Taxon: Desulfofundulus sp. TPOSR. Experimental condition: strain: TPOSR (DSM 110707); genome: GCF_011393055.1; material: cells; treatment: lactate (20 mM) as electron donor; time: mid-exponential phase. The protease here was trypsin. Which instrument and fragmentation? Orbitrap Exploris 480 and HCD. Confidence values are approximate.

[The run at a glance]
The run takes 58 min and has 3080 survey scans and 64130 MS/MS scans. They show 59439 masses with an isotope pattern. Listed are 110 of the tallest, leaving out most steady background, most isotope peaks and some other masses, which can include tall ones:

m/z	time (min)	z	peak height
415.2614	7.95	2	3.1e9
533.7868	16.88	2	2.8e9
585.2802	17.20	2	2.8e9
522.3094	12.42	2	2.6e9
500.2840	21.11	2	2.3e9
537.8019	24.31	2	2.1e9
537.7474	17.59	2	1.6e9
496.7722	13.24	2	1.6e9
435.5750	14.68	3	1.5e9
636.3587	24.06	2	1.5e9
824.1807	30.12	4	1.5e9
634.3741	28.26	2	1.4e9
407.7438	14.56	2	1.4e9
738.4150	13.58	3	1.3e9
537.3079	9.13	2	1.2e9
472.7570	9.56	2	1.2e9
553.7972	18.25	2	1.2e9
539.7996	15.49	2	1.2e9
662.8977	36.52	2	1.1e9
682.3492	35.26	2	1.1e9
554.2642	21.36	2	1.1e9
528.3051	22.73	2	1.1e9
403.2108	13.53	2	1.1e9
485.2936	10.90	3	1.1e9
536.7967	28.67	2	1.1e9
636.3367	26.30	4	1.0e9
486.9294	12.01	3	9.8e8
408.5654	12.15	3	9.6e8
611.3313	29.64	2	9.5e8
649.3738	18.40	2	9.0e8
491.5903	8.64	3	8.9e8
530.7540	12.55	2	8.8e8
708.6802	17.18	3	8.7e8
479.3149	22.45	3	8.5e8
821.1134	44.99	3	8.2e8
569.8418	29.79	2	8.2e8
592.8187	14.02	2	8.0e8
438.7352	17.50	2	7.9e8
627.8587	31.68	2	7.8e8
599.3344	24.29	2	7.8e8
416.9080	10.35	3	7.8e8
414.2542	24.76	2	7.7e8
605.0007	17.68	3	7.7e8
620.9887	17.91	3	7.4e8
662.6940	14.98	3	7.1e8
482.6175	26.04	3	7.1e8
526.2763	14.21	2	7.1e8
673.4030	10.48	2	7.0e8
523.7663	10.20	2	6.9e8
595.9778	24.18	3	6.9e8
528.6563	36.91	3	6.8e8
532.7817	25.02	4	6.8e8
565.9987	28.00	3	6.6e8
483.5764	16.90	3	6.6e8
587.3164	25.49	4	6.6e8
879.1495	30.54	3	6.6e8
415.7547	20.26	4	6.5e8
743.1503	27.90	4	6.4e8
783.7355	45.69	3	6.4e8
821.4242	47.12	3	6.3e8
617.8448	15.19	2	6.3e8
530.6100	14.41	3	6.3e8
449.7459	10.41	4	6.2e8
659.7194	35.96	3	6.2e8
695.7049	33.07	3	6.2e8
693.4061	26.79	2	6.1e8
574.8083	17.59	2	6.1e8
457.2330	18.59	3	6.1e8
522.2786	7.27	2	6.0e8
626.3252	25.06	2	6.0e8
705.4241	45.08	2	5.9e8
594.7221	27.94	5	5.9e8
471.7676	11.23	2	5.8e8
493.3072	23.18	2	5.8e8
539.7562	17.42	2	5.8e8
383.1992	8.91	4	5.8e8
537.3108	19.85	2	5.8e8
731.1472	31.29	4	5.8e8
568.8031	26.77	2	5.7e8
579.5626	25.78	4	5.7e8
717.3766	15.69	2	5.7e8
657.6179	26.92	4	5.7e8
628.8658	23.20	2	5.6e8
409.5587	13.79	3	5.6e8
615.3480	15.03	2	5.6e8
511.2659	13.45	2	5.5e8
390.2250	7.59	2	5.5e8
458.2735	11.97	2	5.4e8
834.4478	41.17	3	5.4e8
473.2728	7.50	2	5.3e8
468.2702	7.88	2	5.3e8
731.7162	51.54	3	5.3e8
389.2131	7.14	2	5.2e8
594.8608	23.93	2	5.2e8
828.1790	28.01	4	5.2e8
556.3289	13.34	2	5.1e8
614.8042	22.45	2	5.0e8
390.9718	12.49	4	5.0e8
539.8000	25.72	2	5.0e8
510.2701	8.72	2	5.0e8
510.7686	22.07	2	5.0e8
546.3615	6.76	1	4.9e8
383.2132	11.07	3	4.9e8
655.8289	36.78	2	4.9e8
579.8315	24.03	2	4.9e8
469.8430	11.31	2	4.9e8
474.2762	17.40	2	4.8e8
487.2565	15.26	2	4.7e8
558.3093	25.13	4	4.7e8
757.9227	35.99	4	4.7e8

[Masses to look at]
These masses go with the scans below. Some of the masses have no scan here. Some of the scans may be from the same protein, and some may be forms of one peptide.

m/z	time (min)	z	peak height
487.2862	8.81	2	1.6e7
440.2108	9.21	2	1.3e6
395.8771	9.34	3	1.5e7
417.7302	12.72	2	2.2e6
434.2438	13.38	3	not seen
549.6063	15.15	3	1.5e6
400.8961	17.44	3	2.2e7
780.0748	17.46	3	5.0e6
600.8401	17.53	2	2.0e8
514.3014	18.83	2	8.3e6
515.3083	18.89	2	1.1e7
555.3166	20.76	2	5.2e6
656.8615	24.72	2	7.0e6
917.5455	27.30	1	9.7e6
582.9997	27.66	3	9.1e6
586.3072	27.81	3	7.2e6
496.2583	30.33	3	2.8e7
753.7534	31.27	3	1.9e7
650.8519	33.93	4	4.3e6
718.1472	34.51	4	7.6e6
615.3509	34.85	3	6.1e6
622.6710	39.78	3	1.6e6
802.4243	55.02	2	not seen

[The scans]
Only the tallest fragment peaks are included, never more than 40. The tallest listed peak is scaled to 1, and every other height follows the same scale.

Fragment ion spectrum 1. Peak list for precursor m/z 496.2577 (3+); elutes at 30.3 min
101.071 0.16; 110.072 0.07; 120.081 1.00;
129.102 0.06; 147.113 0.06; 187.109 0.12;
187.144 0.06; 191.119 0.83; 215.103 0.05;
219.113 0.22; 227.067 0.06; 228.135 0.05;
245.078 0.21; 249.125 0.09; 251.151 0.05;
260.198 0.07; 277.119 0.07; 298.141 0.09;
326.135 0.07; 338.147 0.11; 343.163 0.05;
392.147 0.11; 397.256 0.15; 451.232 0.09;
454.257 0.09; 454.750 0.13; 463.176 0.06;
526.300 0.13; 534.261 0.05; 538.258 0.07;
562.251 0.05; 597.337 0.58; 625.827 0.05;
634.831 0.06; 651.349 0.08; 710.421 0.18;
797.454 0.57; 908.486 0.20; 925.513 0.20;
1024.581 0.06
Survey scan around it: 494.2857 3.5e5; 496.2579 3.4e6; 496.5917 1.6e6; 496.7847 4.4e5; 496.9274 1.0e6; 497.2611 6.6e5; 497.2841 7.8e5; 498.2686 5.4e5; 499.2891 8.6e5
Putative peptide: AFEDVQSIAEHLK
Posterior probability: 0.99
Other candidates: n/a
Source protein: Cell division protein SepF (sepF, A0A1M6CFT1, Desulfofundulus thermosubterraneus)
Explained peaks:
101.071 0.16 (Q immonium); 110.072 0.07 (H immonium); 120.081 1.00 (F immonium);
129.102 0.06 (y1-H2O); 147.113 0.06 (y1); 187.109 0.12 (int DV-CO);
187.144 0.06 (?); 191.119 0.83 (a2); 215.103 0.05 (int DV);
219.113 0.22 (b2); 227.067 0.06 (int ED-H2O); 228.135 0.05 (int VQ);
245.078 0.21 (int ED); 249.125 0.09 (int FE-CO); 251.151 0.05 (int HL);
260.198 0.07 (y2); 277.119 0.07 (int FE); 298.141 0.09 (?);
326.135 0.07 (?); 338.147 0.11 (int AEH); 343.163 0.05 (int DVQ);
392.147 0.11 (int FED); 397.256 0.15 (y3); 451.232 0.09 (int IAEH);
454.257 0.09 (y8-H2O(2+)); 454.750 0.13 (y8-NH3(2+)); 463.176 0.06 (?);
526.300 0.13 (y4); 534.261 0.05 (a5); 538.258 0.07 (?);
562.251 0.05 (b5); 597.337 0.58 (y5); 625.827 0.05 (y11-H2O(2+));
634.831 0.06 (y11(2+)); 651.349 0.08 (?); 710.421 0.18 (y6);
797.454 0.57 (y7); 908.486 0.20 (y8-NH3); 925.513 0.20 (y8);
1024.581 0.06 (y9)

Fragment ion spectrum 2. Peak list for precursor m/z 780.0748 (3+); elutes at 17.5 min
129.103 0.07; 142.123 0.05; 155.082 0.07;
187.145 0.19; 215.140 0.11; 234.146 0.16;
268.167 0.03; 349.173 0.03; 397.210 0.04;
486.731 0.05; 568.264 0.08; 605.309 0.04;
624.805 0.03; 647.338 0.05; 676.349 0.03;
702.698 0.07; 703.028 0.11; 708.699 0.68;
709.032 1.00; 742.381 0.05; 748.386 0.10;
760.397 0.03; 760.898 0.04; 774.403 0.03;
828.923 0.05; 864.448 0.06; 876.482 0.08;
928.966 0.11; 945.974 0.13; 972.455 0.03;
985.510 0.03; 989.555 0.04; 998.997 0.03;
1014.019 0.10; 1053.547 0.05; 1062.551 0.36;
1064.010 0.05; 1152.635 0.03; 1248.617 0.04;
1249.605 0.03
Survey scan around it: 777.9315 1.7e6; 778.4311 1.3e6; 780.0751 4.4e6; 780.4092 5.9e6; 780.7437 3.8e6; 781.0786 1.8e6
Putative peptide: LTPGVE(me)AHTHEYIKTGQIDSK
Posterior probability: 0.65
Other candidates: n/a
Source protein: Diaminopimelate decarboxylase (lysA, A0A1M6HEM3, Desulfofundulus thermosubterraneus), if the peptide is right
Explained peaks:
129.103 0.07 (y1-H2O); 142.123 0.05 (?); 155.082 0.07 (?);
187.145 0.19 (a2); 215.140 0.11 (b2); 234.146 0.16 (y2);
268.167 0.03 (?); 349.173 0.03 (y3); 397.210 0.04 (int PGVE(me));
486.731 0.05 (?); 568.264 0.08 (?); 605.309 0.04 (int PGVE(me)AH);
624.805 0.03 (?); 647.338 0.05 (y6); 676.349 0.03 (y18(3+));
702.698 0.07 (?); 703.028 0.11 (?); 708.699 0.68 (y19(3+));
709.032 1.00 (y19(3+) 13C); 742.381 0.05 (y20(3+)); 748.386 0.10 (y7);
760.397 0.03 (y13(2+)); 760.898 0.04 (y13(2+) 13C); 774.403 0.03 (prec-NH3(3+));
828.923 0.05 (y14(2+)); 864.448 0.06 (y15(2+)); 876.482 0.08 (y8);
928.966 0.11 (?); 945.974 0.13 (?); 972.455 0.03 (?);
985.510 0.03 (y17(2+)); 989.555 0.04 (?); 998.997 0.03 (?);
1014.019 0.10 (y18(2+)); 1053.547 0.05 (y19-H2O(2+)); 1062.551 0.36 (y19(2+));
1064.010 0.05 (?); 1152.635 0.03 (y10); 1248.617 0.04 (?);
1249.605 0.03 (?)

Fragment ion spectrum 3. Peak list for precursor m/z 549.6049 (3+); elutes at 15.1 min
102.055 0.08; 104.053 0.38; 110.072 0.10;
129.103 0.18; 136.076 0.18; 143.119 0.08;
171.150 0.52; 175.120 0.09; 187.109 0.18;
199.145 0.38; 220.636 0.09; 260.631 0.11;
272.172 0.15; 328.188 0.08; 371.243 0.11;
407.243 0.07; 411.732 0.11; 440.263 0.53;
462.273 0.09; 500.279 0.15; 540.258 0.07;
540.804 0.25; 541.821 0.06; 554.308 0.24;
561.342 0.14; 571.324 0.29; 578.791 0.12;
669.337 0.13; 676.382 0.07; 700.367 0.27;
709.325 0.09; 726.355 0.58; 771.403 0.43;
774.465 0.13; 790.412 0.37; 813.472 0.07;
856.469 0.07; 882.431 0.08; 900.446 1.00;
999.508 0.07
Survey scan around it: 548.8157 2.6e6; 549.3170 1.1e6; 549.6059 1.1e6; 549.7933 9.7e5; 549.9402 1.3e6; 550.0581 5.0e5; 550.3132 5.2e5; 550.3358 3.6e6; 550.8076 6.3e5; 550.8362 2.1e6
Putative peptide: KYVAVDGGMGDNPRPA
Posterior probability: 0.99
Other candidates: n/a
Source protein: Diaminopimelate decarboxylase (lysA, A0A1M6HEM3, Desulfofundulus thermosubterraneus)
Explained peaks:
102.055 0.08 (?); 104.053 0.38 (M immonium); 110.072 0.10 (?);
129.103 0.18 (?); 136.076 0.18 (Y immonium); 143.119 0.08 (?);
171.150 0.52 (?); 175.120 0.09 (?); 187.109 0.18 (y2);
199.145 0.38 (?); 220.636 0.09 (y4(2+)); 260.631 0.11 (?);
272.172 0.15 (b5-H2O(2+)); 328.188 0.08 (?); 371.243 0.11 (?);
407.243 0.07 (?); 411.732 0.11 (?); 440.263 0.53 (y4);
462.273 0.09 (b4); 500.279 0.15 (?); 540.258 0.07 (?);
540.804 0.25 (?); 541.821 0.06 (?); 554.308 0.24 (y5);
561.342 0.14 (b5); 571.324 0.29 (?); 578.791 0.12 (?);
669.337 0.13 (y6); 676.382 0.07 (?); 700.367 0.27 (?);
709.325 0.09 (y7-NH3); 726.355 0.58 (y7); 771.403 0.43 (?);
774.465 0.13 (?); 790.412 0.37 (b8); 813.472 0.07 (?);
856.469 0.07 (?); 882.431 0.08 (?); 900.446 1.00 (?);
999.508 0.07 (?)

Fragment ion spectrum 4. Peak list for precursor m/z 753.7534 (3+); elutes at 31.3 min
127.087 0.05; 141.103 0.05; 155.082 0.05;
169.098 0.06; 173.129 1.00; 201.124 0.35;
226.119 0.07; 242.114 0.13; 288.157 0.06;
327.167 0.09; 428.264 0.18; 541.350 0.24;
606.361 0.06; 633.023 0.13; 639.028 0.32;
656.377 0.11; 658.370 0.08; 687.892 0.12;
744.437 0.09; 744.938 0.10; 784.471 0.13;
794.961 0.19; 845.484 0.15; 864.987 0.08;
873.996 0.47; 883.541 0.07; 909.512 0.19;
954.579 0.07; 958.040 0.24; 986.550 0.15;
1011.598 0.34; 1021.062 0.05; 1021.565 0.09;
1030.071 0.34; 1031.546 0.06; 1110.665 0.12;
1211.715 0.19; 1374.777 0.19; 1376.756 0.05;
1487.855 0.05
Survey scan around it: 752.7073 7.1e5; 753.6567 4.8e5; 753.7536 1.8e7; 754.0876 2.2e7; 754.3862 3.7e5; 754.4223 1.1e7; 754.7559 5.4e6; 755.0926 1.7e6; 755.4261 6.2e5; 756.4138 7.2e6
Putative peptide: SISGPAGTTLYTVGAVKDIPGVR
Posterior probability: 0.99
Other candidates: n/a
Source protein: Diaminopimelate decarboxylase (lysA, A0A1M6HEM3, Desulfofundulus thermosubterraneus)
Explained peaks:
127.087 0.05 (int GP-CO); 141.103 0.05 (int PA-CO); 155.082 0.05 (int GP);
169.098 0.06 (int PA); 173.129 1.00 (a2); 201.124 0.35 (b2);
226.119 0.07 (int GPA); 242.114 0.13 (int SGP); 288.157 0.06 (b3);
327.167 0.09 (b4-H2O); 428.264 0.18 (y4); 541.350 0.24 (y5);
606.361 0.06 (y12(2+)); 633.023 0.13 (?); 639.028 0.32 (?);
656.377 0.11 (y6); 658.370 0.08 (?); 687.892 0.12 (y13(2+));
744.437 0.09 (y14(2+)); 744.938 0.10 (y14(2+) 13C); 784.471 0.13 (y7);
794.961 0.19 (y15(2+)); 845.484 0.15 (y16(2+)); 864.987 0.08 (y17-H2O(2+));
873.996 0.47 (y17(2+)); 883.541 0.07 (y8); 909.512 0.19 (y18(2+));
954.579 0.07 (y9); 958.040 0.24 (y19(2+)); 986.550 0.15 (y20(2+));
1011.598 0.34 (y10); 1021.062 0.05 (y21-H2O(2+)); 1021.565 0.09 (y21-H2O(2+) 13C);
1030.071 0.34 (y21(2+)); 1031.546 0.06 (?); 1110.665 0.12 (y11);
1211.715 0.19 (y12); 1374.777 0.19 (y13); 1376.756 0.05 (?);
1487.855 0.05 (y14)

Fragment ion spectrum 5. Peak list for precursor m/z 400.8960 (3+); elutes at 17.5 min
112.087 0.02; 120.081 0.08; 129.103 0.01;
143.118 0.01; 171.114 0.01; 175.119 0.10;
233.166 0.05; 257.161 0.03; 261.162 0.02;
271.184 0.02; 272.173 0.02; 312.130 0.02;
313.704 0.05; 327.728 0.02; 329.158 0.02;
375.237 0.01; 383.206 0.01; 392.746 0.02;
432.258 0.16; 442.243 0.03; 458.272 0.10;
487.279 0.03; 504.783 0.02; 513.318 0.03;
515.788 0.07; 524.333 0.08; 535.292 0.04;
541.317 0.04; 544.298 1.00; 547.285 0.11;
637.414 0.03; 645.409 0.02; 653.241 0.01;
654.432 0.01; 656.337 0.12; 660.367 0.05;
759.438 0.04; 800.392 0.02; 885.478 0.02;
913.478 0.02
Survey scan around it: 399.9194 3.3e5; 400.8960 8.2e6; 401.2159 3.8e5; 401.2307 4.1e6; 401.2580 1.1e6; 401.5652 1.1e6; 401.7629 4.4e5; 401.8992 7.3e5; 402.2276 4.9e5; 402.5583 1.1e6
Putative peptide: IGDRVIDGSLR
Posterior probability: 0.99
Other candidates: n/a
Source protein: ATP synthase subunit delta (atpH, A0A1M6HNW3, Desulfofundulus thermosubterraneus)
Explained peaks:
112.087 0.02 (R-NH3 immonium); 120.081 0.08 (?); 129.103 0.01 (?);
143.118 0.01 (a2); 171.114 0.01 (b2); 175.119 0.10 (y1);
233.166 0.05 (?); 257.161 0.03 (?); 261.162 0.02 (?);
271.184 0.02 (?); 272.173 0.02 (?); 312.130 0.02 (?);
313.704 0.05 (?); 327.728 0.02 (?); 329.158 0.02 (int GDR);
375.237 0.01 (y3); 383.206 0.01 (?); 392.746 0.02 (?);
432.258 0.16 (y4); 442.243 0.03 (b4); 458.272 0.10 (y8(2+));
487.279 0.03 (?); 504.783 0.02 (b10-H2O(2+)); 513.318 0.03 (?);
515.788 0.07 (y9(2+)); 524.333 0.08 (?); 535.292 0.04 (y10-H2O(2+));
541.317 0.04 (?); 544.298 1.00 (y10(2+)); 547.285 0.11 (y5);
637.414 0.03 (?); 645.409 0.02 (?); 653.241 0.01 (?);
654.432 0.01 (?); 656.337 0.12 (?); 660.367 0.05 (y6);
759.438 0.04 (y7); 800.392 0.02 (?); 885.478 0.02 (a9);
913.478 0.02 (b9)

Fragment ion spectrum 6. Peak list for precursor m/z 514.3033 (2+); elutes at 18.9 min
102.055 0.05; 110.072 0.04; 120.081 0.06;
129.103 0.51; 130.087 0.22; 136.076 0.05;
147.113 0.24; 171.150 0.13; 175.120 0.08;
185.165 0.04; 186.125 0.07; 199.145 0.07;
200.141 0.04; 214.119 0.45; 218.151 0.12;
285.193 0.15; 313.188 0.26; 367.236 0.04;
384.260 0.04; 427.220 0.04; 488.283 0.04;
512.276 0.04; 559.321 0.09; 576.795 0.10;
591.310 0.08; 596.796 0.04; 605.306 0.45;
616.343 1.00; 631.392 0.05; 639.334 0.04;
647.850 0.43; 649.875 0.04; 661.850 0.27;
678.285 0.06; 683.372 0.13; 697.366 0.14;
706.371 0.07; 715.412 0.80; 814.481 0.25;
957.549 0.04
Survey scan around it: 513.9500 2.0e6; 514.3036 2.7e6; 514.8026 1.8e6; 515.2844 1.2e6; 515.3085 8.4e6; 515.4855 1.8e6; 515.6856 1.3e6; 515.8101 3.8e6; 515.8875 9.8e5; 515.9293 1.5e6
Putative peptide: GGVVVGAEIAR
Posterior probability: 0.99
Other candidates: n/a
Source protein: Predicted phosphoribosyltransferase (SAMN02745219_00803, A0A1M6D3D6, Desulfofundulus thermosubterraneus)
Explained peaks:
102.055 0.05 (E immonium); 110.072 0.04 (?); 120.081 0.06 (?);
129.103 0.51 (?); 130.087 0.22 (?); 136.076 0.05 (?);
147.113 0.24 (?); 171.150 0.13 (int VV-CO); 175.120 0.08 (y1);
185.165 0.04 (?); 186.125 0.07 (a3); 199.145 0.07 (int VV);
200.141 0.04 (?); 214.119 0.45 (b3); 218.151 0.12 (?);
285.193 0.15 (a4); 313.188 0.26 (b4); 367.236 0.04 (?);
384.260 0.04 (?); 427.220 0.04 (?); 488.283 0.04 (y4);
512.276 0.04 (?); 559.321 0.09 (y5); 576.795 0.10 (?);
591.310 0.08 (?); 596.796 0.04 (?); 605.306 0.45 (?);
616.343 1.00 (y6); 631.392 0.05 (?); 639.334 0.04 (?);
647.850 0.43 (?); 649.875 0.04 (?); 661.850 0.27 (?);
678.285 0.06 (?); 683.372 0.13 (?); 697.366 0.14 (?);
706.371 0.07 (?); 715.412 0.80 (y7); 814.481 0.25 (y8);
957.549 0.04 (?)

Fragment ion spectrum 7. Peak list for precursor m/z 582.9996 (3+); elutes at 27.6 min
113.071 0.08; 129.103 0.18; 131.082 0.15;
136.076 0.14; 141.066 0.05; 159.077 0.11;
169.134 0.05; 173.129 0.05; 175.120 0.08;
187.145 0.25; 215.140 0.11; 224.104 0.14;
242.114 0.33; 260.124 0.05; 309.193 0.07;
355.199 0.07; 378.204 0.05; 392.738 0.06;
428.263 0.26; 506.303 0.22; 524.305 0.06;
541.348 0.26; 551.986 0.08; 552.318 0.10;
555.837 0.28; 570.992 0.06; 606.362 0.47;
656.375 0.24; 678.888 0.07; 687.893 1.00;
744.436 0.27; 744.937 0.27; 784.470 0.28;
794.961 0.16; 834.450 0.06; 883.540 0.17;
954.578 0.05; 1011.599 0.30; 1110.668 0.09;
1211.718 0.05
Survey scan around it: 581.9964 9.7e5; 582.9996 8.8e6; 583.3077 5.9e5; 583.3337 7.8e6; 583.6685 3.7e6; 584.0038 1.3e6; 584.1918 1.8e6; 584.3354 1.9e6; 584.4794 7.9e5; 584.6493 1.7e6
Relative to scan 4, the neutral mass is about 512.26 Da lighter. Shared peaks include scan 4's y9, y10, y11, y12, y12(2+), y13(2+), y14(2+) and y15(2+).
Putative peptide: GTTLYTVGAVKDIPGVR
Posterior probability: 0.99
Other candidates: n/a
Source protein: Diaminopimelate decarboxylase (lysA, A0A1M6HEM3, Desulfofundulus thermosubterraneus)
Explained peaks:
113.071 0.08 (?); 129.103 0.18 (?); 131.082 0.15 (a2);
136.076 0.14 (Y immonium); 141.066 0.05 (b2-H2O); 159.077 0.11 (b2);
169.134 0.05 (?); 173.129 0.05 (?); 175.120 0.08 (y1);
187.145 0.25 (int TL-CO); 215.140 0.11 (int TL); 224.104 0.14 (?);
242.114 0.33 (b3-H2O); 260.124 0.05 (b3); 309.193 0.07 (?);
355.199 0.07 (b4-H2O); 378.204 0.05 (int TLY); 392.738 0.06 (y7(2+));
428.263 0.26 (y4); 506.303 0.22 (y10(2+)); 524.305 0.06 (?);
541.348 0.26 (y5); 551.986 0.08 (?); 552.318 0.10 (?);
555.837 0.28 (y11(2+)); 570.992 0.06 (?); 606.362 0.47 (y12(2+));
656.375 0.24 (y6); 678.888 0.07 (y13-H2O(2+)); 687.893 1.00 (y13(2+));
744.436 0.27 (y14(2+)); 744.937 0.27 (y14(2+) 13C); 784.470 0.28 (y7);
794.961 0.16 (y15(2+)); 834.450 0.06 (?); 883.540 0.17 (y8);
954.578 0.05 (y9); 1011.599 0.30 (y10); 1110.668 0.09 (y11);
1211.718 0.05 (y12)

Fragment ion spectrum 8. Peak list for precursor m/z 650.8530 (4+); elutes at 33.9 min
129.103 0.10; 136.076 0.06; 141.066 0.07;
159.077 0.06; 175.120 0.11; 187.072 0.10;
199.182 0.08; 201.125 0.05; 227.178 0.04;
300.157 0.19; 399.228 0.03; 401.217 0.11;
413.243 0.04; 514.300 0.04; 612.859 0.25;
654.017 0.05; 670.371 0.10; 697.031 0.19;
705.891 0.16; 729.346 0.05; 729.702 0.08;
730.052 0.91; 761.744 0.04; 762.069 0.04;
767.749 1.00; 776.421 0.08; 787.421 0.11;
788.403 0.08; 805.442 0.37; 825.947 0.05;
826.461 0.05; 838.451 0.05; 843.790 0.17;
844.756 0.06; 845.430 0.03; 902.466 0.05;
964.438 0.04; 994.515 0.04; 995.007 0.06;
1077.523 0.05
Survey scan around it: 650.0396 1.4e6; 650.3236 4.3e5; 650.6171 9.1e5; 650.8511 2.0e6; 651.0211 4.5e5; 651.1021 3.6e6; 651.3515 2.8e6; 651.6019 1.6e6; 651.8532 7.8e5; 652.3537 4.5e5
Putative peptide: ADIIVERETYADLLRNDVIPER
Posterior probability: 0.99
Other candidates: n/a
Source protein: Diaminopimelate decarboxylase (lysA, A0A1M6HEM3, Desulfofundulus thermosubterraneus)
Explained peaks:
129.103 0.10 (?); 136.076 0.06 (Y immonium); 141.066 0.07 (?);
159.077 0.06 (a2); 175.120 0.11 (y1); 187.072 0.10 (b2);
199.182 0.08 (int II-CO); 201.125 0.05 (?); 227.178 0.04 (int II);
300.157 0.19 (b3); 399.228 0.03 (b7(2+)); 401.217 0.11 (y3);
413.243 0.04 (b4); 514.300 0.04 (y4); 612.859 0.25 (y10(2+));
654.017 0.05 (y16(3+)); 670.371 0.10 (y11(2+)); 697.031 0.19 (y17(3+));
705.891 0.16 (y12(2+)); 729.346 0.05 (?); 729.702 0.08 (?);
730.052 0.91 (y18(3+)); 761.744 0.04 (?); 762.069 0.04 (?);
767.749 1.00 (y19(3+)); 776.421 0.08 (?); 787.421 0.11 (y13(2+));
788.403 0.08 (?); 805.442 0.37 (y20(3+)); 825.947 0.05 (?);
826.461 0.05 (?); 838.451 0.05 (?); 843.790 0.17 (y21(3+));
844.756 0.06 (?); 845.430 0.03 (?); 902.466 0.05 (y15(2+));
964.438 0.04 (?); 994.515 0.04 (b17(2+)); 995.007 0.06 (?);
1077.523 0.05 (?)

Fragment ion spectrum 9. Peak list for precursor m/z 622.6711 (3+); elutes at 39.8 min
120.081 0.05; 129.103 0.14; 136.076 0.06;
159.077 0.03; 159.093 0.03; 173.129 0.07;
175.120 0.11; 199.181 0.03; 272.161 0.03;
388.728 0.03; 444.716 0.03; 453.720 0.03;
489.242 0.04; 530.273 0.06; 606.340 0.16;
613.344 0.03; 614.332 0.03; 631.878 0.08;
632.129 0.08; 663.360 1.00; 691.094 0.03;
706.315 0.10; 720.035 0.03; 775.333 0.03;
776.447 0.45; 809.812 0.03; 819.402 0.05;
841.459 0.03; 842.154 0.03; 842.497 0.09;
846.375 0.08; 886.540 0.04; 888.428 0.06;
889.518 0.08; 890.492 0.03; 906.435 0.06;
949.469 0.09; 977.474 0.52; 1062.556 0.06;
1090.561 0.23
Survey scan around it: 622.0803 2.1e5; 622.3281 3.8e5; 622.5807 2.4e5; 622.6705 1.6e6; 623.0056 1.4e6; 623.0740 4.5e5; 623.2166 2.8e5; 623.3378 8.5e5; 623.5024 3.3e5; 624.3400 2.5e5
Putative peptide: GYRAEEISAILGGNFLR
Posterior probability: 0.99
Other candidates: n/a
Source protein: Membrane dipeptidase (SAMN02745219_00353, A0A1M6B967, Desulfofundulus thermosubterraneus)
Explained peaks:
120.081 0.05 (F immonium); 129.103 0.14 (?); 136.076 0.06 (Y immonium);
159.077 0.03 (int SA); 159.093 0.03 (?); 173.129 0.07 (?);
175.120 0.11 (y1); 199.181 0.03 (?); 272.161 0.03 (int ISA);
388.728 0.03 (y7(2+)); 444.716 0.03 (b8-H2O(2+)); 453.720 0.03 (b8(2+));
489.242 0.04 (b9(2+)); 530.273 0.06 (?); 606.340 0.16 (y5);
613.344 0.03 (?); 614.332 0.03 (?); 631.878 0.08 (?);
632.129 0.08 (?); 663.360 1.00 (y6); 691.094 0.03 (?);
706.315 0.10 (b6); 720.035 0.03 (?); 775.333 0.03 (?);
776.447 0.45 (y7); 809.812 0.03 (?); 819.402 0.05 (b7);
841.459 0.03 (?); 842.154 0.03 (?); 842.497 0.09 (?);
846.375 0.08 (?); 886.540 0.04 (?); 888.428 0.06 (b8-H2O);
889.518 0.08 (y8); 890.492 0.03 (?); 906.435 0.06 (b8);
949.469 0.09 (?); 977.474 0.52 (b9); 1062.556 0.06 (a10);
1090.561 0.23 (b10)

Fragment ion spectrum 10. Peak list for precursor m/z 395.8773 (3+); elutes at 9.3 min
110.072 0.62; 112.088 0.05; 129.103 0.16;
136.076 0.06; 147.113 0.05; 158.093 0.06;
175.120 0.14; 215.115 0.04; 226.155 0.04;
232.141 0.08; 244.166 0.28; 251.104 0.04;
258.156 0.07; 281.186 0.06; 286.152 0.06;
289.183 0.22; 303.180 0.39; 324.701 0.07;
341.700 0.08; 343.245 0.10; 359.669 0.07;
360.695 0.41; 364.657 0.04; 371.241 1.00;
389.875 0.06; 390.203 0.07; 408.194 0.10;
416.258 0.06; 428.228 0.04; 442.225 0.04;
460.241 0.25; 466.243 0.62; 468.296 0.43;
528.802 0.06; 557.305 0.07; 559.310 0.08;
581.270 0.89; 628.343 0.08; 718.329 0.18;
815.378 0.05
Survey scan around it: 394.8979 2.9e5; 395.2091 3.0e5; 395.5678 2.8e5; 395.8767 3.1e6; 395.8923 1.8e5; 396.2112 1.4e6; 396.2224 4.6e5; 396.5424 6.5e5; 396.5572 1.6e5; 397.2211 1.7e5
Putative peptide: none found

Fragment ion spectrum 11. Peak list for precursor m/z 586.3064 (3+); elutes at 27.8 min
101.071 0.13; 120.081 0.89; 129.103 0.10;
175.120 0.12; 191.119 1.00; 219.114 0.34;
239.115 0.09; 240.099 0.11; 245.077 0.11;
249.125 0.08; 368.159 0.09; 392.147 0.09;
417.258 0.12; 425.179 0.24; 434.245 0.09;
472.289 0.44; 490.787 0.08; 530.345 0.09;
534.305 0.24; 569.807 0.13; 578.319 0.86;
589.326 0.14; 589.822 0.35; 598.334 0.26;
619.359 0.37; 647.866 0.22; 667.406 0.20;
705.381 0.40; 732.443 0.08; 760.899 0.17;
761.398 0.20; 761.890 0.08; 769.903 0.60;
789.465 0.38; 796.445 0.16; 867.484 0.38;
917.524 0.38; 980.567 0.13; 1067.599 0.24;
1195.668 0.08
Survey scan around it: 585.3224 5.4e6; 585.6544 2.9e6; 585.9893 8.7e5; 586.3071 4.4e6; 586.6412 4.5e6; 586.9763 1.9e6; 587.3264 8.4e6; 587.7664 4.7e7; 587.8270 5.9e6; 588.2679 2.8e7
Relative to scan 1, this peptide measures about 270.15 Da heavier. The peaks in common include scan 1's b2. Moved by the same mass: scan 1's y1 to 417.26 (y3 here), y2 to 530.35 (y4 here), y3 to 667.41 (y5 here), y4 to 796.45 (y6 here), y5 to 867.48 (y7 here).
Putative peptide: AFEDVQSIAEHLKNR
Posterior probability: 0.99
Other candidates: n/a
Source protein: Cell division protein SepF (sepF, A0A1M6CFT1, Desulfofundulus thermosubterraneus)
Explained peaks:
101.071 0.13 (Q immonium); 120.081 0.89 (F immonium); 129.103 0.10 (?);
175.120 0.12 (y1); 191.119 1.00 (a2); 219.114 0.34 (b2);
239.115 0.09 (?); 240.099 0.11 (?); 245.077 0.11 (int ED);
249.125 0.08 (?); 368.159 0.09 (?); 392.147 0.09 (int FED);
417.258 0.12 (y3); 425.179 0.24 (?); 434.245 0.09 (y7(2+));
472.289 0.44 (?); 490.787 0.08 (y8(2+)); 530.345 0.09 (y4);
534.305 0.24 (y9(2+)); 569.807 0.13 (?); 578.319 0.86 (?);
589.326 0.14 (y10-H2O(2+)); 589.822 0.35 (y10-NH3(2+)); 598.334 0.26 (y10(2+));
619.359 0.37 (?); 647.866 0.22 (y11(2+)); 667.406 0.20 (y5);
705.381 0.40 (y12(2+)); 732.443 0.08 (?); 760.899 0.17 (y13-H2O(2+));
761.398 0.20 (y13-H2O(2+) 13C); 761.890 0.08 (?); 769.903 0.60 (y13(2+));
789.465 0.38 (?); 796.445 0.16 (y6); 867.484 0.38 (y7);
917.524 0.38 (?); 980.567 0.13 (y8); 1067.599 0.24 (y9);
1195.668 0.08 (y10)

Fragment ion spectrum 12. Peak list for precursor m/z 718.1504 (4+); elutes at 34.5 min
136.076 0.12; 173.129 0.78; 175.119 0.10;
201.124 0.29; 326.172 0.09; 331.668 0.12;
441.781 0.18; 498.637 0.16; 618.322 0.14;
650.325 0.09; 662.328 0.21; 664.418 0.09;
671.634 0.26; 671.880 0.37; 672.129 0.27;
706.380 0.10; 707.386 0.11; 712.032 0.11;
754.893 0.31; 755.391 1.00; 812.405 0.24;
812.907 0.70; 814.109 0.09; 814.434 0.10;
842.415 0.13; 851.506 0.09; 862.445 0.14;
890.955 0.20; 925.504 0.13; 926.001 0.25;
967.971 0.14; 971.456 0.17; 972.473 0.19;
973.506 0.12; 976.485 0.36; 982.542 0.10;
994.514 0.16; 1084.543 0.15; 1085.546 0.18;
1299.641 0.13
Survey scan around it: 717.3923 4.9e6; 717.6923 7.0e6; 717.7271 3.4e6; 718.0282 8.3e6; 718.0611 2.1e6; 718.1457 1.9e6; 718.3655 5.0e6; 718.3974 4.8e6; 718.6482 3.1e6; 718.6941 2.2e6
Putative peptide: ADIIVERETYADLLRNDVIPERLR
Posterior probability: 0.35
Other candidates: n/a
Source protein: Diaminopimelate decarboxylase (lysA, A0A1M6HEM3, Desulfofundulus thermosubterraneus), if the peptide is right
Explained peaks:
136.076 0.12 (Y immonium); 173.129 0.78 (?); 175.119 0.10 (y1);
201.124 0.29 (?); 326.172 0.09 (?); 331.668 0.12 (?);
441.781 0.18 (y7(2+)); 498.637 0.16 (y12(3+)); 618.322 0.14 (?);
650.325 0.09 (?); 662.328 0.21 (?); 664.418 0.09 (?);
671.634 0.26 (?); 671.880 0.37 (?); 672.129 0.27 (?);
706.380 0.10 (?); 707.386 0.11 (?); 712.032 0.11 (?);
754.893 0.31 (?); 755.391 1.00 (?); 812.405 0.24 (?);
812.907 0.70 (?); 814.109 0.09 (?); 814.434 0.10 (?);
842.415 0.13 (?); 851.506 0.09 (?); 862.445 0.14 (?);
890.955 0.20 (?); 925.504 0.13 (?); 926.001 0.25 (?);
967.971 0.14 (?); 971.456 0.17 (?); 972.473 0.19 (?);
973.506 0.12 (?); 976.485 0.36 (?); 982.542 0.10 (?);
994.514 0.16 (b17(2+)); 1084.543 0.15 (?); 1085.546 0.18 (?);
1299.641 0.13 (?)
Looks chimeric with: SLGNGVDPIDVIESHGADSLR (3+, m/z 717.69): b2 at 201.12; y6 at 618.32; y8 at 842.42; y9 at 971.46; y10 at 1084.54

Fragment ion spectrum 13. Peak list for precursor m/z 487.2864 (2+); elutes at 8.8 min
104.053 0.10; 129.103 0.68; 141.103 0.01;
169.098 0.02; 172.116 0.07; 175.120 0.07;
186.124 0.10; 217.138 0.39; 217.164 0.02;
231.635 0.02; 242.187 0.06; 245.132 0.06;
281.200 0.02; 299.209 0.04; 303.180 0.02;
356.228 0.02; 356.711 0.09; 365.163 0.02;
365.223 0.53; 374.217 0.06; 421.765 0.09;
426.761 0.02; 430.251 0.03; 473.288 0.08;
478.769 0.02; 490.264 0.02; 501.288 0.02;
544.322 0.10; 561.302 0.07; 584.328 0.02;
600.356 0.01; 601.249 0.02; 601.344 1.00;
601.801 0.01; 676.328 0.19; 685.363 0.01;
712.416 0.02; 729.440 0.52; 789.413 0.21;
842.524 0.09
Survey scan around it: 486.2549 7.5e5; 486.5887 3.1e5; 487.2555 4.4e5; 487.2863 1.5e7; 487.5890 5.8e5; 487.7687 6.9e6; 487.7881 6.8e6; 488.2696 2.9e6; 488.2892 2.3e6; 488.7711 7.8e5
Putative peptide: MLKGAVAQR
Posterior probability: 0.99
Other candidates: n/a
Source protein: ATP synthase subunit delta (atpH, A0A1M6HNW3, Desulfofundulus thermosubterraneus)
Explained peaks:
104.053 0.10 (M immonium); 129.103 0.68 (?); 141.103 0.01 (?);
169.098 0.02 (?); 172.116 0.07 (?); 175.120 0.07 (y1);
186.124 0.10 (int KG); 217.138 0.39 (a2); 217.164 0.02 (?);
231.635 0.02 (?); 242.187 0.06 (int LK); 245.132 0.06 (b2);
281.200 0.02 (?); 299.209 0.04 (int LKG); 303.180 0.02 (y2);
356.228 0.02 (int KGAV); 356.711 0.09 (y7-NH3(2+)); 365.163 0.02 (?);
365.223 0.53 (y7(2+)); 374.217 0.06 (y3); 421.765 0.09 (y8(2+));
426.761 0.02 (?); 430.251 0.03 (b4); 473.288 0.08 (y4);
478.769 0.02 (prec-NH3(2+)); 490.264 0.02 (?); 501.288 0.02 (b5);
544.322 0.10 (y5); 561.302 0.07 (?); 584.328 0.02 (?);
600.356 0.01 (b6); 601.249 0.02 (?); 601.344 1.00 (y6);
601.801 0.01 (?); 676.328 0.19 (?); 685.363 0.01 (?);
712.416 0.02 (y7-NH3); 729.440 0.52 (y7); 789.413 0.21 (?);
842.524 0.09 (y8)

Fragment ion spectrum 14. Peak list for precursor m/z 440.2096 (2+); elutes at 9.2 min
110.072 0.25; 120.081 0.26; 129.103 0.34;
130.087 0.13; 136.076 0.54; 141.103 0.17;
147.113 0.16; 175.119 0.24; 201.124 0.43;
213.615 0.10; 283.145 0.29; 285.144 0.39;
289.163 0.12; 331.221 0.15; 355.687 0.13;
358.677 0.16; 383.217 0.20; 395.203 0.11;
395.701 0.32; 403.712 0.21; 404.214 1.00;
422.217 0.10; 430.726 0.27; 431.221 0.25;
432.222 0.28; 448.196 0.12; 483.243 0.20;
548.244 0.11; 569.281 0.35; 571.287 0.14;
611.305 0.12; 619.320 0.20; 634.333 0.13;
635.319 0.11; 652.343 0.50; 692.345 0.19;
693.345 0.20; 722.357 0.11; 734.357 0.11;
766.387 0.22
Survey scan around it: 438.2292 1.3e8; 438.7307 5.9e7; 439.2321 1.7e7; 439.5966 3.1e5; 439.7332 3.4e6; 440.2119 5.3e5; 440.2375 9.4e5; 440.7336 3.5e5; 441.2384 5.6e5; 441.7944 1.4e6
Putative peptide: YFHGNNK
Posterior probability: 0.95
Other candidates: n/a
Source protein: Diaminopimelate decarboxylase (lysA, A0A1M6HEM3, Desulfofundulus thermosubterraneus)
Explained peaks:
110.072 0.25 (H immonium); 120.081 0.26 (F immonium); 129.103 0.34 (y1-H2O);
130.087 0.13 (y1-NH3); 136.076 0.54 (Y immonium); 141.103 0.17 (?);
147.113 0.16 (y1); 175.119 0.24 (?); 201.124 0.43 (?);
213.615 0.10 (?); 283.145 0.29 (a2); 285.144 0.39 (y5(2+));
289.163 0.12 (?); 331.221 0.15 (?); 355.687 0.13 (?);
358.677 0.16 (y6(2+)); 383.217 0.20 (?); 395.203 0.11 (?);
395.701 0.32 (?); 403.712 0.21 (?); 404.214 1.00 (?);
422.217 0.10 (?); 430.726 0.27 (?); 431.221 0.25 (?);
432.222 0.28 (y4); 448.196 0.12 (b3); 483.243 0.20 (?);
548.244 0.11 (?); 569.281 0.35 (y5); 571.287 0.14 (?);
611.305 0.12 (?); 619.320 0.20 (?); 634.333 0.13 (?);
635.319 0.11 (?); 652.343 0.50 (?); 692.345 0.19 (?);
693.345 0.20 (?); 722.357 0.11 (?); 734.357 0.11 (?);
766.387 0.22 (?)

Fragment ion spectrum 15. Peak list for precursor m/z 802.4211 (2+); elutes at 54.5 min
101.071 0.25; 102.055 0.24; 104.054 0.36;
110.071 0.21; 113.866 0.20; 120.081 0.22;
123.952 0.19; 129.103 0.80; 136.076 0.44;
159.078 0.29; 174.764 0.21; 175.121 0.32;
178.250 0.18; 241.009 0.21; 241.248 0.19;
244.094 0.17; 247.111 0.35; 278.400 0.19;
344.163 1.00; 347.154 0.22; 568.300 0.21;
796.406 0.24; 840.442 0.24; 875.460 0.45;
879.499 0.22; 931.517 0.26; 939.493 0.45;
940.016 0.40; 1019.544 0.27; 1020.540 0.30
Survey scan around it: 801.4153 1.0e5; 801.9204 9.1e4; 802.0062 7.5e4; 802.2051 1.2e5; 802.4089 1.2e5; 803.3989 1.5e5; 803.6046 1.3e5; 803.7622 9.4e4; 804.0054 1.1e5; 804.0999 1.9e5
Putative peptide: unidentified

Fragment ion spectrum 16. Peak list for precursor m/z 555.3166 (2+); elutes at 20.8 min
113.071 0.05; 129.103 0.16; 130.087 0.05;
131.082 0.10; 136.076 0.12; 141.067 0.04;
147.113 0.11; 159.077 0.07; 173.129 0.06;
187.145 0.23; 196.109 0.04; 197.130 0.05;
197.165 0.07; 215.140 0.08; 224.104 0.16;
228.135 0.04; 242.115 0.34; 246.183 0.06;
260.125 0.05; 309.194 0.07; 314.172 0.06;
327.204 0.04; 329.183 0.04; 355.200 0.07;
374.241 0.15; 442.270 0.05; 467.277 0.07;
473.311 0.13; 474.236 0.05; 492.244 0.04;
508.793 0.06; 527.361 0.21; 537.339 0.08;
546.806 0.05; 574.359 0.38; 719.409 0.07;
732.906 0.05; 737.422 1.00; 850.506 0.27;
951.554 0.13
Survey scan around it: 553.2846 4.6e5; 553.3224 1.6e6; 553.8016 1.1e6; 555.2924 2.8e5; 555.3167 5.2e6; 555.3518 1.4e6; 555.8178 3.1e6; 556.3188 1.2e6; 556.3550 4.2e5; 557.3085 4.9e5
Relative to scan 7, this peptide measures about 637.36 Da lighter. The peaks in common include scan 7's b2 and b3. Moved by the same mass: scan 7's y7 to 147.11 (y1 here), y8 to 246.18 (y2 here), y10 to 374.24 (y4 here), y11 to 473.31 (y5 here), y12 to 574.36 (y6 here).
Putative peptide: GTTLYTVGAVK
Posterior probability: 0.99
Other candidates: n/a
Source protein: Diaminopimelate decarboxylase (lysA, A0A1M6HEM3, Desulfofundulus thermosubterraneus)
Explained peaks:
113.071 0.05 (?); 129.103 0.16 (y1-H2O); 130.087 0.05 (y1-NH3);
131.082 0.10 (a2); 136.076 0.12 (Y immonium); 141.067 0.04 (b2-H2O);
147.113 0.11 (y1); 159.077 0.07 (b2); 173.129 0.06 (?);
187.145 0.23 (int TL-CO); 196.109 0.04 (?); 197.130 0.05 (int TL-H2O);
197.165 0.07 (?); 215.140 0.08 (int TL); 224.104 0.16 (?);
228.135 0.04 (int VGA); 242.115 0.34 (b3-H2O); 246.183 0.06 (y2);
260.125 0.05 (b3); 309.194 0.07 (?); 314.172 0.06 (?);
327.204 0.04 (int VGAV); 329.183 0.04 (int TVGA); 355.200 0.07 (b4-H2O);
374.241 0.15 (y4); 442.270 0.05 (?); 467.277 0.07 (y9-H2O(2+));
473.311 0.13 (y5); 474.236 0.05 (?); 492.244 0.04 (?);
508.793 0.06 (?); 527.361 0.21 (?); 537.339 0.08 (?);
546.806 0.05 (prec-NH3(2+)); 574.359 0.38 (y6); 719.409 0.07 (y7-H2O);
732.906 0.05 (?); 737.422 1.00 (y7); 850.506 0.27 (y8);
951.554 0.13 (y9)

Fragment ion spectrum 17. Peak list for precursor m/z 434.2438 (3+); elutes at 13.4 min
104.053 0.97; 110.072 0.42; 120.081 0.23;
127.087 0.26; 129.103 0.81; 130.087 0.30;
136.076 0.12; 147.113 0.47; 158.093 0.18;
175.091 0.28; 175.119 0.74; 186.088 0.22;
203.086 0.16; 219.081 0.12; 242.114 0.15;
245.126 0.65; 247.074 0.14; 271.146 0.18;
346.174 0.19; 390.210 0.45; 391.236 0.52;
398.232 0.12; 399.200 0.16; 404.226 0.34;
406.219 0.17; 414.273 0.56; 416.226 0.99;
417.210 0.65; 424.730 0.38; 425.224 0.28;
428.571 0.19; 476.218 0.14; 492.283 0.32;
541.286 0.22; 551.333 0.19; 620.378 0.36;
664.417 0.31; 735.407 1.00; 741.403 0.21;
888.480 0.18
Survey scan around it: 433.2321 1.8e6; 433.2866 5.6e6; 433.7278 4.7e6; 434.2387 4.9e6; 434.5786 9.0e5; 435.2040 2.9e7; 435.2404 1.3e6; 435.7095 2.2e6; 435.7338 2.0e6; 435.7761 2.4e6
Putative peptide: KGQVFSLHTQR
Posterior probability: 0.99
Other candidates: n/a
Source protein: Cell division protein SepF (sepF, A0A1M6CFT1, Desulfofundulus thermosubterraneus)
Explained peaks:
104.053 0.97 (?); 110.072 0.42 (H immonium); 120.081 0.23 (F immonium);
127.087 0.26 (?); 129.103 0.81 (?); 130.087 0.30 (?);
136.076 0.12 (?); 147.113 0.47 (?); 158.093 0.18 (y1-NH3);
175.091 0.28 (?); 175.119 0.74 (y1); 186.088 0.22 (?);
203.086 0.16 (?); 219.081 0.12 (?); 242.114 0.15 (?);
245.126 0.65 (?); 247.074 0.14 (?); 271.146 0.18 (y4(2+));
346.174 0.19 (?); 390.210 0.45 (?); 391.236 0.52 (?);
398.232 0.12 (?); 399.200 0.16 (?); 404.226 0.34 (y3);
406.219 0.17 (?); 414.273 0.56 (?); 416.226 0.99 (?);
417.210 0.65 (?); 424.730 0.38 (?); 425.224 0.28 (?);
428.571 0.19 (prec-NH3(3+)); 476.218 0.14 (?); 492.283 0.32 (?);
541.286 0.22 (y4); 551.333 0.19 (?); 620.378 0.36 (?);
664.417 0.31 (?); 735.407 1.00 (?); 741.403 0.21 (y6);
888.480 0.18 (?)

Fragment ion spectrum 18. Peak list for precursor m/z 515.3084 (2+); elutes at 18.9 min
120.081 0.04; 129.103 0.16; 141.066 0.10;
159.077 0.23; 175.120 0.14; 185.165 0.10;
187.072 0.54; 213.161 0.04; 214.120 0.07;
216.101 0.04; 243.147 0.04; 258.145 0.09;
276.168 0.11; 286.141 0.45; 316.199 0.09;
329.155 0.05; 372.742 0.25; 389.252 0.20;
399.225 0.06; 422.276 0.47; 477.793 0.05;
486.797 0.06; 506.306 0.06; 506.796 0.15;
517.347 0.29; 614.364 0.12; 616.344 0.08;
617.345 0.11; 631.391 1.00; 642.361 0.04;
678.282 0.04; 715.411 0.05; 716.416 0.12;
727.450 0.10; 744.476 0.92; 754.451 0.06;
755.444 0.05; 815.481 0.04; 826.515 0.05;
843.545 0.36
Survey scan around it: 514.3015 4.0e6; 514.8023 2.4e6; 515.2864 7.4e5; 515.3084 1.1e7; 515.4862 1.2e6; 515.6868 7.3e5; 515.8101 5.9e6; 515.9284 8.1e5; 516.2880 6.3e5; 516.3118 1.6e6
Putative peptide: GEVLNKITR
Posterior probability: 0.99
Other candidates: n/a
Source protein: ATP synthase subunit delta (atpH, A0A1M6HNW3, Desulfofundulus thermosubterraneus)
Explained peaks:
120.081 0.04 (?); 129.103 0.16 (?); 141.066 0.10 (?);
159.077 0.23 (a2); 175.120 0.14 (y1); 185.165 0.10 (int VL-CO);
187.072 0.54 (b2); 213.161 0.04 (int VL); 214.120 0.07 (?);
216.101 0.04 (?); 243.147 0.04 (int NK); 258.145 0.09 (a3);
276.168 0.11 (y2); 286.141 0.45 (b3); 316.199 0.09 (y5(2+));
329.155 0.05 (?); 372.742 0.25 (y6(2+)); 389.252 0.20 (y3);
399.225 0.06 (b4); 422.276 0.47 (y7(2+)); 477.793 0.05 (y8-H2O(2+));
486.797 0.06 (y8(2+)); 506.306 0.06 (prec-H2O(2+)); 506.796 0.15 (prec-NH3(2+));
517.347 0.29 (y4); 614.364 0.12 (y5-NH3); 616.344 0.08 (?);
617.345 0.11 (?); 631.391 1.00 (y5); 642.361 0.04 (?);
678.282 0.04 (?); 715.411 0.05 (?); 716.416 0.12 (?);
727.450 0.10 (y6-NH3); 744.476 0.92 (y6); 754.451 0.06 (b7);
755.444 0.05 (?); 815.481 0.04 (?); 826.515 0.05 (y7-NH3);
843.545 0.36 (y7)

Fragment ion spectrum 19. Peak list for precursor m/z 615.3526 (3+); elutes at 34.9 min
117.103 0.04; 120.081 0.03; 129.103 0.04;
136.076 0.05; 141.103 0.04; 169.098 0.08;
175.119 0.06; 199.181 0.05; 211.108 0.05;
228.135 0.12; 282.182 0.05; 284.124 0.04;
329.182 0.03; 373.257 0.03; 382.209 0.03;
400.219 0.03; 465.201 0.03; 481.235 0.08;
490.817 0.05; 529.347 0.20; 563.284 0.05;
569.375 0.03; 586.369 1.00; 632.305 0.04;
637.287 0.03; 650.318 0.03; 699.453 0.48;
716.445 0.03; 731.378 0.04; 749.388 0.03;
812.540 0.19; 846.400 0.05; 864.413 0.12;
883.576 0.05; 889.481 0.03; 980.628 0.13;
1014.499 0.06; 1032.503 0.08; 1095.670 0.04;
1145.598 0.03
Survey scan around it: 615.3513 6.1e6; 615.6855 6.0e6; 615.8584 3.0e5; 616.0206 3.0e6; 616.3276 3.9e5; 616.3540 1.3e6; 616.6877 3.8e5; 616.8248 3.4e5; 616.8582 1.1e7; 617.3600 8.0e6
Putative peptide: VQTAYSVDPALIGGVVVR
Posterior probability: 0.99
Other candidates: n/a
Source protein: ATP synthase subunit delta (atpH, A0A1M6HNW3, Desulfofundulus thermosubterraneus)
Explained peaks:
117.103 0.04 (?); 120.081 0.03 (?); 129.103 0.04 (?);
136.076 0.05 (Y immonium); 141.103 0.04 (int PA-CO); 169.098 0.08 (int PA);
175.119 0.06 (y1); 199.181 0.05 (?); 211.108 0.05 (b2-NH3);
228.135 0.12 (b2); 282.182 0.05 (int PAL); 284.124 0.04 (int DPA);
329.182 0.03 (b3); 373.257 0.03 (y3); 382.209 0.03 (b4-H2O);
400.219 0.03 (b4); 465.201 0.03 (int YSVD); 481.235 0.08 (?);
490.817 0.05 (y10(2+)); 529.347 0.20 (y5); 563.284 0.05 (b5);
569.375 0.03 (?); 586.369 1.00 (y6); 632.305 0.04 (b6-H2O);
637.287 0.03 (?); 650.318 0.03 (b6); 699.453 0.48 (y7);
716.445 0.03 (?); 731.378 0.04 (b7-H2O); 749.388 0.03 (b7);
812.540 0.19 (y8); 846.400 0.05 (b8-H2O); 864.413 0.12 (b8);
883.576 0.05 (y9); 889.481 0.03 (?); 980.628 0.13 (y10);
1014.499 0.06 (b10-H2O); 1032.503 0.08 (b10); 1095.670 0.04 (?);
1145.598 0.03 (b11)

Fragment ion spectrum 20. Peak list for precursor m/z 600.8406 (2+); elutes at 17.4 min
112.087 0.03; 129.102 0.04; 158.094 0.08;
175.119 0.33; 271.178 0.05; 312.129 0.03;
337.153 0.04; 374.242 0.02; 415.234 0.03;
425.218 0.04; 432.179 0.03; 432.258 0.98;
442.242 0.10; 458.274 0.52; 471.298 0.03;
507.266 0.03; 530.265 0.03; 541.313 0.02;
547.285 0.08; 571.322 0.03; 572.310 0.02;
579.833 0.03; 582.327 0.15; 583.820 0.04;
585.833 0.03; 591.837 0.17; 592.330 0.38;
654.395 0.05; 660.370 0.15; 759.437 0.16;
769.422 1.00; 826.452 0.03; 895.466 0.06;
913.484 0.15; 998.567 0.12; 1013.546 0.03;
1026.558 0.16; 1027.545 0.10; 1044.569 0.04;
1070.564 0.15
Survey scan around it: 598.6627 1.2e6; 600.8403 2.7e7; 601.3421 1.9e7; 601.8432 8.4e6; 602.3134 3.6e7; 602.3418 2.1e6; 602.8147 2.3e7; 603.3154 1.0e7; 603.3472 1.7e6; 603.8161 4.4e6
Same neutral mass as scan 5, in a different charge state and at about the same time. Shared peaks include that scan's b4, b9, y1, y4, y5, y6, y7 and y8(2+).
Putative peptide: IGDRVIDGSLR
Posterior probability: 0.99
Other candidates: n/a
Source protein: ATP synthase subunit delta (atpH, A0A1M6HNW3, Desulfofundulus thermosubterraneus)
Explained peaks:
112.087 0.03 (R-NH3 immonium); 129.102 0.04 (?); 158.094 0.08 (y1-NH3);
175.119 0.33 (y1); 271.178 0.05 (y2-NH3); 312.129 0.03 (?);
337.153 0.04 (?); 374.242 0.02 (?); 415.234 0.03 (y4-NH3);
425.218 0.04 (b4-NH3); 432.179 0.03 (?); 432.258 0.98 (y4);
442.242 0.10 (b4); 458.274 0.52 (y8(2+)); 471.298 0.03 (?);
507.266 0.03 (?); 530.265 0.03 (?); 541.313 0.02 (b5);
547.285 0.08 (y5); 571.322 0.03 (?); 572.310 0.02 (?);
579.833 0.03 (?); 582.327 0.15 (?); 583.820 0.04 (?);
585.833 0.03 (?); 591.837 0.17 (prec-H2O(2+)); 592.330 0.38 (prec-NH3(2+));
654.395 0.05 (b6); 660.370 0.15 (y6); 759.437 0.16 (y7);
769.422 1.00 (b7); 826.452 0.03 (b8); 895.466 0.06 (b9-H2O);
913.484 0.15 (b9); 998.567 0.12 (a10); 1013.546 0.03 (y9-NH3);
1026.558 0.16 (b10); 1027.545 0.10 (?); 1044.569 0.04 (?);
1070.564 0.15 (y10-NH3)

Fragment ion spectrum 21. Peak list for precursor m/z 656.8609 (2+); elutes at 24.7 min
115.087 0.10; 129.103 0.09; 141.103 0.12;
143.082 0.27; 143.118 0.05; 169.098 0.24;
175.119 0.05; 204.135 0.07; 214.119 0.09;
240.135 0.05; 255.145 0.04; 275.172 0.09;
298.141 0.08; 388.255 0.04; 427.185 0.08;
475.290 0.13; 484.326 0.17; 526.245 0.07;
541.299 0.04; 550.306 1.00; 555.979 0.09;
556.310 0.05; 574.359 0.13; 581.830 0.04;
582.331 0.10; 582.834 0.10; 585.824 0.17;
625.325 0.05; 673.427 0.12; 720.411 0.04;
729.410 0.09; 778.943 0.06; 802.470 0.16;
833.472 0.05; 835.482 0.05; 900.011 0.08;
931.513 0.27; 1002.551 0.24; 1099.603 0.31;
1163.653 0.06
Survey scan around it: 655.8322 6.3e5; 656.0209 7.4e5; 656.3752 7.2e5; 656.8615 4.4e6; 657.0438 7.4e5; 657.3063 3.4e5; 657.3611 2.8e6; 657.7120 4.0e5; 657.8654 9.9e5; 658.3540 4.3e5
Putative peptide: AAAPAEEVVSIAGK
Posterior probability: 0.99
Other candidates: n/a
Source protein: Diaminopimelate decarboxylase (lysA, A0A1M6HEM3, Desulfofundulus thermosubterraneus)
Explained peaks:
115.087 0.10 (a2); 129.103 0.09 (y1-H2O); 141.103 0.12 (int AP-CO);
143.082 0.27 (b2); 143.118 0.05 (?); 169.098 0.24 (int AP);
175.119 0.05 (?); 204.135 0.07 (y2); 214.119 0.09 (b3);
240.135 0.05 (int AAP); 255.145 0.04 (?); 275.172 0.09 (y3);
298.141 0.08 (int PAE); 388.255 0.04 (y4); 427.185 0.08 (int PAEE);
475.290 0.13 (y5); 484.326 0.17 (?); 526.245 0.07 (?);
541.299 0.04 (y11-H2O(2+)); 550.306 1.00 (y11(2+)); 555.979 0.09 (?);
556.310 0.05 (?); 574.359 0.13 (y6); 581.830 0.04 (?);
582.331 0.10 (?); 582.834 0.10 (?); 585.824 0.17 (y12(2+));
625.325 0.05 (int PAEEVV); 673.427 0.12 (y7); 720.411 0.04 (?);
729.410 0.09 (?); 778.943 0.06 (?); 802.470 0.16 (y8);
833.472 0.05 (?); 835.482 0.05 (?); 900.011 0.08 (?);
931.513 0.27 (y9); 1002.551 0.24 (y10); 1099.603 0.31 (y11);
1163.653 0.06 (?)

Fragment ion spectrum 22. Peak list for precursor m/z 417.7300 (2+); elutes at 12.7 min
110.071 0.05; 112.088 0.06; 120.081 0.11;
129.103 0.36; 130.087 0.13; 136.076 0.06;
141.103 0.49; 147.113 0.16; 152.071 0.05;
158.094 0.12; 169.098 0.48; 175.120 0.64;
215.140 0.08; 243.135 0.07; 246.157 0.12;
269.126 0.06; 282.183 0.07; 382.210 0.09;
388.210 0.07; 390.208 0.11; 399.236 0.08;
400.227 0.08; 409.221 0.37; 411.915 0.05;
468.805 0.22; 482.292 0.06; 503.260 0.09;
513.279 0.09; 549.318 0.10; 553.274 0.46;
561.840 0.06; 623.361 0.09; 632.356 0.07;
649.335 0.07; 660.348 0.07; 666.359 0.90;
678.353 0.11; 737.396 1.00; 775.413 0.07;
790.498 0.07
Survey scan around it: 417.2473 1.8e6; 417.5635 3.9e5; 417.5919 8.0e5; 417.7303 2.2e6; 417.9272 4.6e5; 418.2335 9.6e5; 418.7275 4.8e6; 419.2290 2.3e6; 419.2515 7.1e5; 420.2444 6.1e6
Putative peptide: PALYQSR
Posterior probability: 0.99
Other candidates: n/a
Source protein: Diaminopimelate decarboxylase (lysA, A0A1M6HEM3, Desulfofundulus thermosubterraneus)
Explained peaks:
110.071 0.05 (?); 112.088 0.06 (R-NH3 immonium); 120.081 0.11 (?);
129.103 0.36 (?); 130.087 0.13 (?); 136.076 0.06 (Y immonium);
141.103 0.49 (a2); 147.113 0.16 (?); 152.071 0.05 (?);
158.094 0.12 (y1-NH3); 169.098 0.48 (b2); 175.120 0.64 (y1);
215.140 0.08 (?); 243.135 0.07 (?); 246.157 0.12 (?);
269.126 0.06 (?); 282.183 0.07 (b3); 382.210 0.09 (?);
388.210 0.07 (?); 390.208 0.11 (y3); 399.236 0.08 (?);
400.227 0.08 (?); 409.221 0.37 (?); 411.915 0.05 (?);
468.805 0.22 (?); 482.292 0.06 (?); 503.260 0.09 (?);
513.279 0.09 (?); 549.318 0.10 (?); 553.274 0.46 (y4);
561.840 0.06 (?); 623.361 0.09 (?); 632.356 0.07 (?);
649.335 0.07 (y5-NH3); 660.348 0.07 (?); 666.359 0.90 (y5);
678.353 0.11 (?); 737.396 1.00 (y6); 775.413 0.07 (?);
790.498 0.07 (?)

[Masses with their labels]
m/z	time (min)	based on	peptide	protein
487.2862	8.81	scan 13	MLKGAVAQR	atpH
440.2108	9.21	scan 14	YFHGNNK	lysA
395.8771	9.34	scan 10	unknown	-
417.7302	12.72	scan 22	PALYQSR	lysA
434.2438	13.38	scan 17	KGQVFSLHTQR	sepF
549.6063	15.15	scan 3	KYVAVDGGMGDNPRPA	lysA
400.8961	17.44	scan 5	IGDRVIDGSLR	atpH
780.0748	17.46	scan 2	LTPGVE(me)AHTHEYIKTGQIDSK (uncertain)	lysA, if the peptide is right
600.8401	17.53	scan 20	IGDRVIDGSLR	atpH
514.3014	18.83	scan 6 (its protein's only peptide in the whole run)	GGVVVGAEIAR	Predicted phosphoribosyltransferase (A0A1M6D3D6) (rests on one peptide)
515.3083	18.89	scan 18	GEVLNKITR	atpH
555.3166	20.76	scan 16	GTTLYTVGAVK	lysA
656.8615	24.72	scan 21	AAAPAEEVVSIAGK	lysA
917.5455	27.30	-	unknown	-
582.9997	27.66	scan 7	GTTLYTVGAVKDIPGVR	lysA
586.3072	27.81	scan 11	AFEDVQSIAEHLKNR	sepF
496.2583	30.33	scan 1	AFEDVQSIAEHLK	sepF
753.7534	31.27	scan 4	SISGPAGTTLYTVGAVKDIPGVR	lysA
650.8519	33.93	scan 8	ADIIVERETYADLLRNDVIPER	lysA
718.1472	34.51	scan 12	ADIIVERETYADLLRNDVIPERLR (only a guess)	lysA, if the peptide is right
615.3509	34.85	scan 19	VQTAYSVDPALIGGVVVR	atpH
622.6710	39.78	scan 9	GYRAEEISAILGGNFLR	Membrane dipeptidase (A0A1M6B967)
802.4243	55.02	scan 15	unknown	-

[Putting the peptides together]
- Scans 1, 11 and 17: 3 peptides of Cell division protein SepF (sepF, A0A1M6CFT1, Desulfofundulus thermosubterraneus). These scans cover residues 40-50 and 61-75 of its 143 residues.
- Scans 3, 4, 7, 8, 14, 16, 21 and 22: 8 peptides of Diaminopimelate decarboxylase (lysA, A0A1M6HEM3, Desulfofundulus thermosubterraneus). These scans cover residues 105-111, 293-336, 345-358 and 413-434 of its 447 residues. Scans 2 and 12 may belong here too.
- Scans 5, 13, 18, 19 and 20: 4 peptides of ATP synthase subunit delta (atpH, A0A1M6HNW3, Desulfofundulus thermosubterraneus). These scans cover residues 1-9, 127-135 and 138-166 of its 180 residues.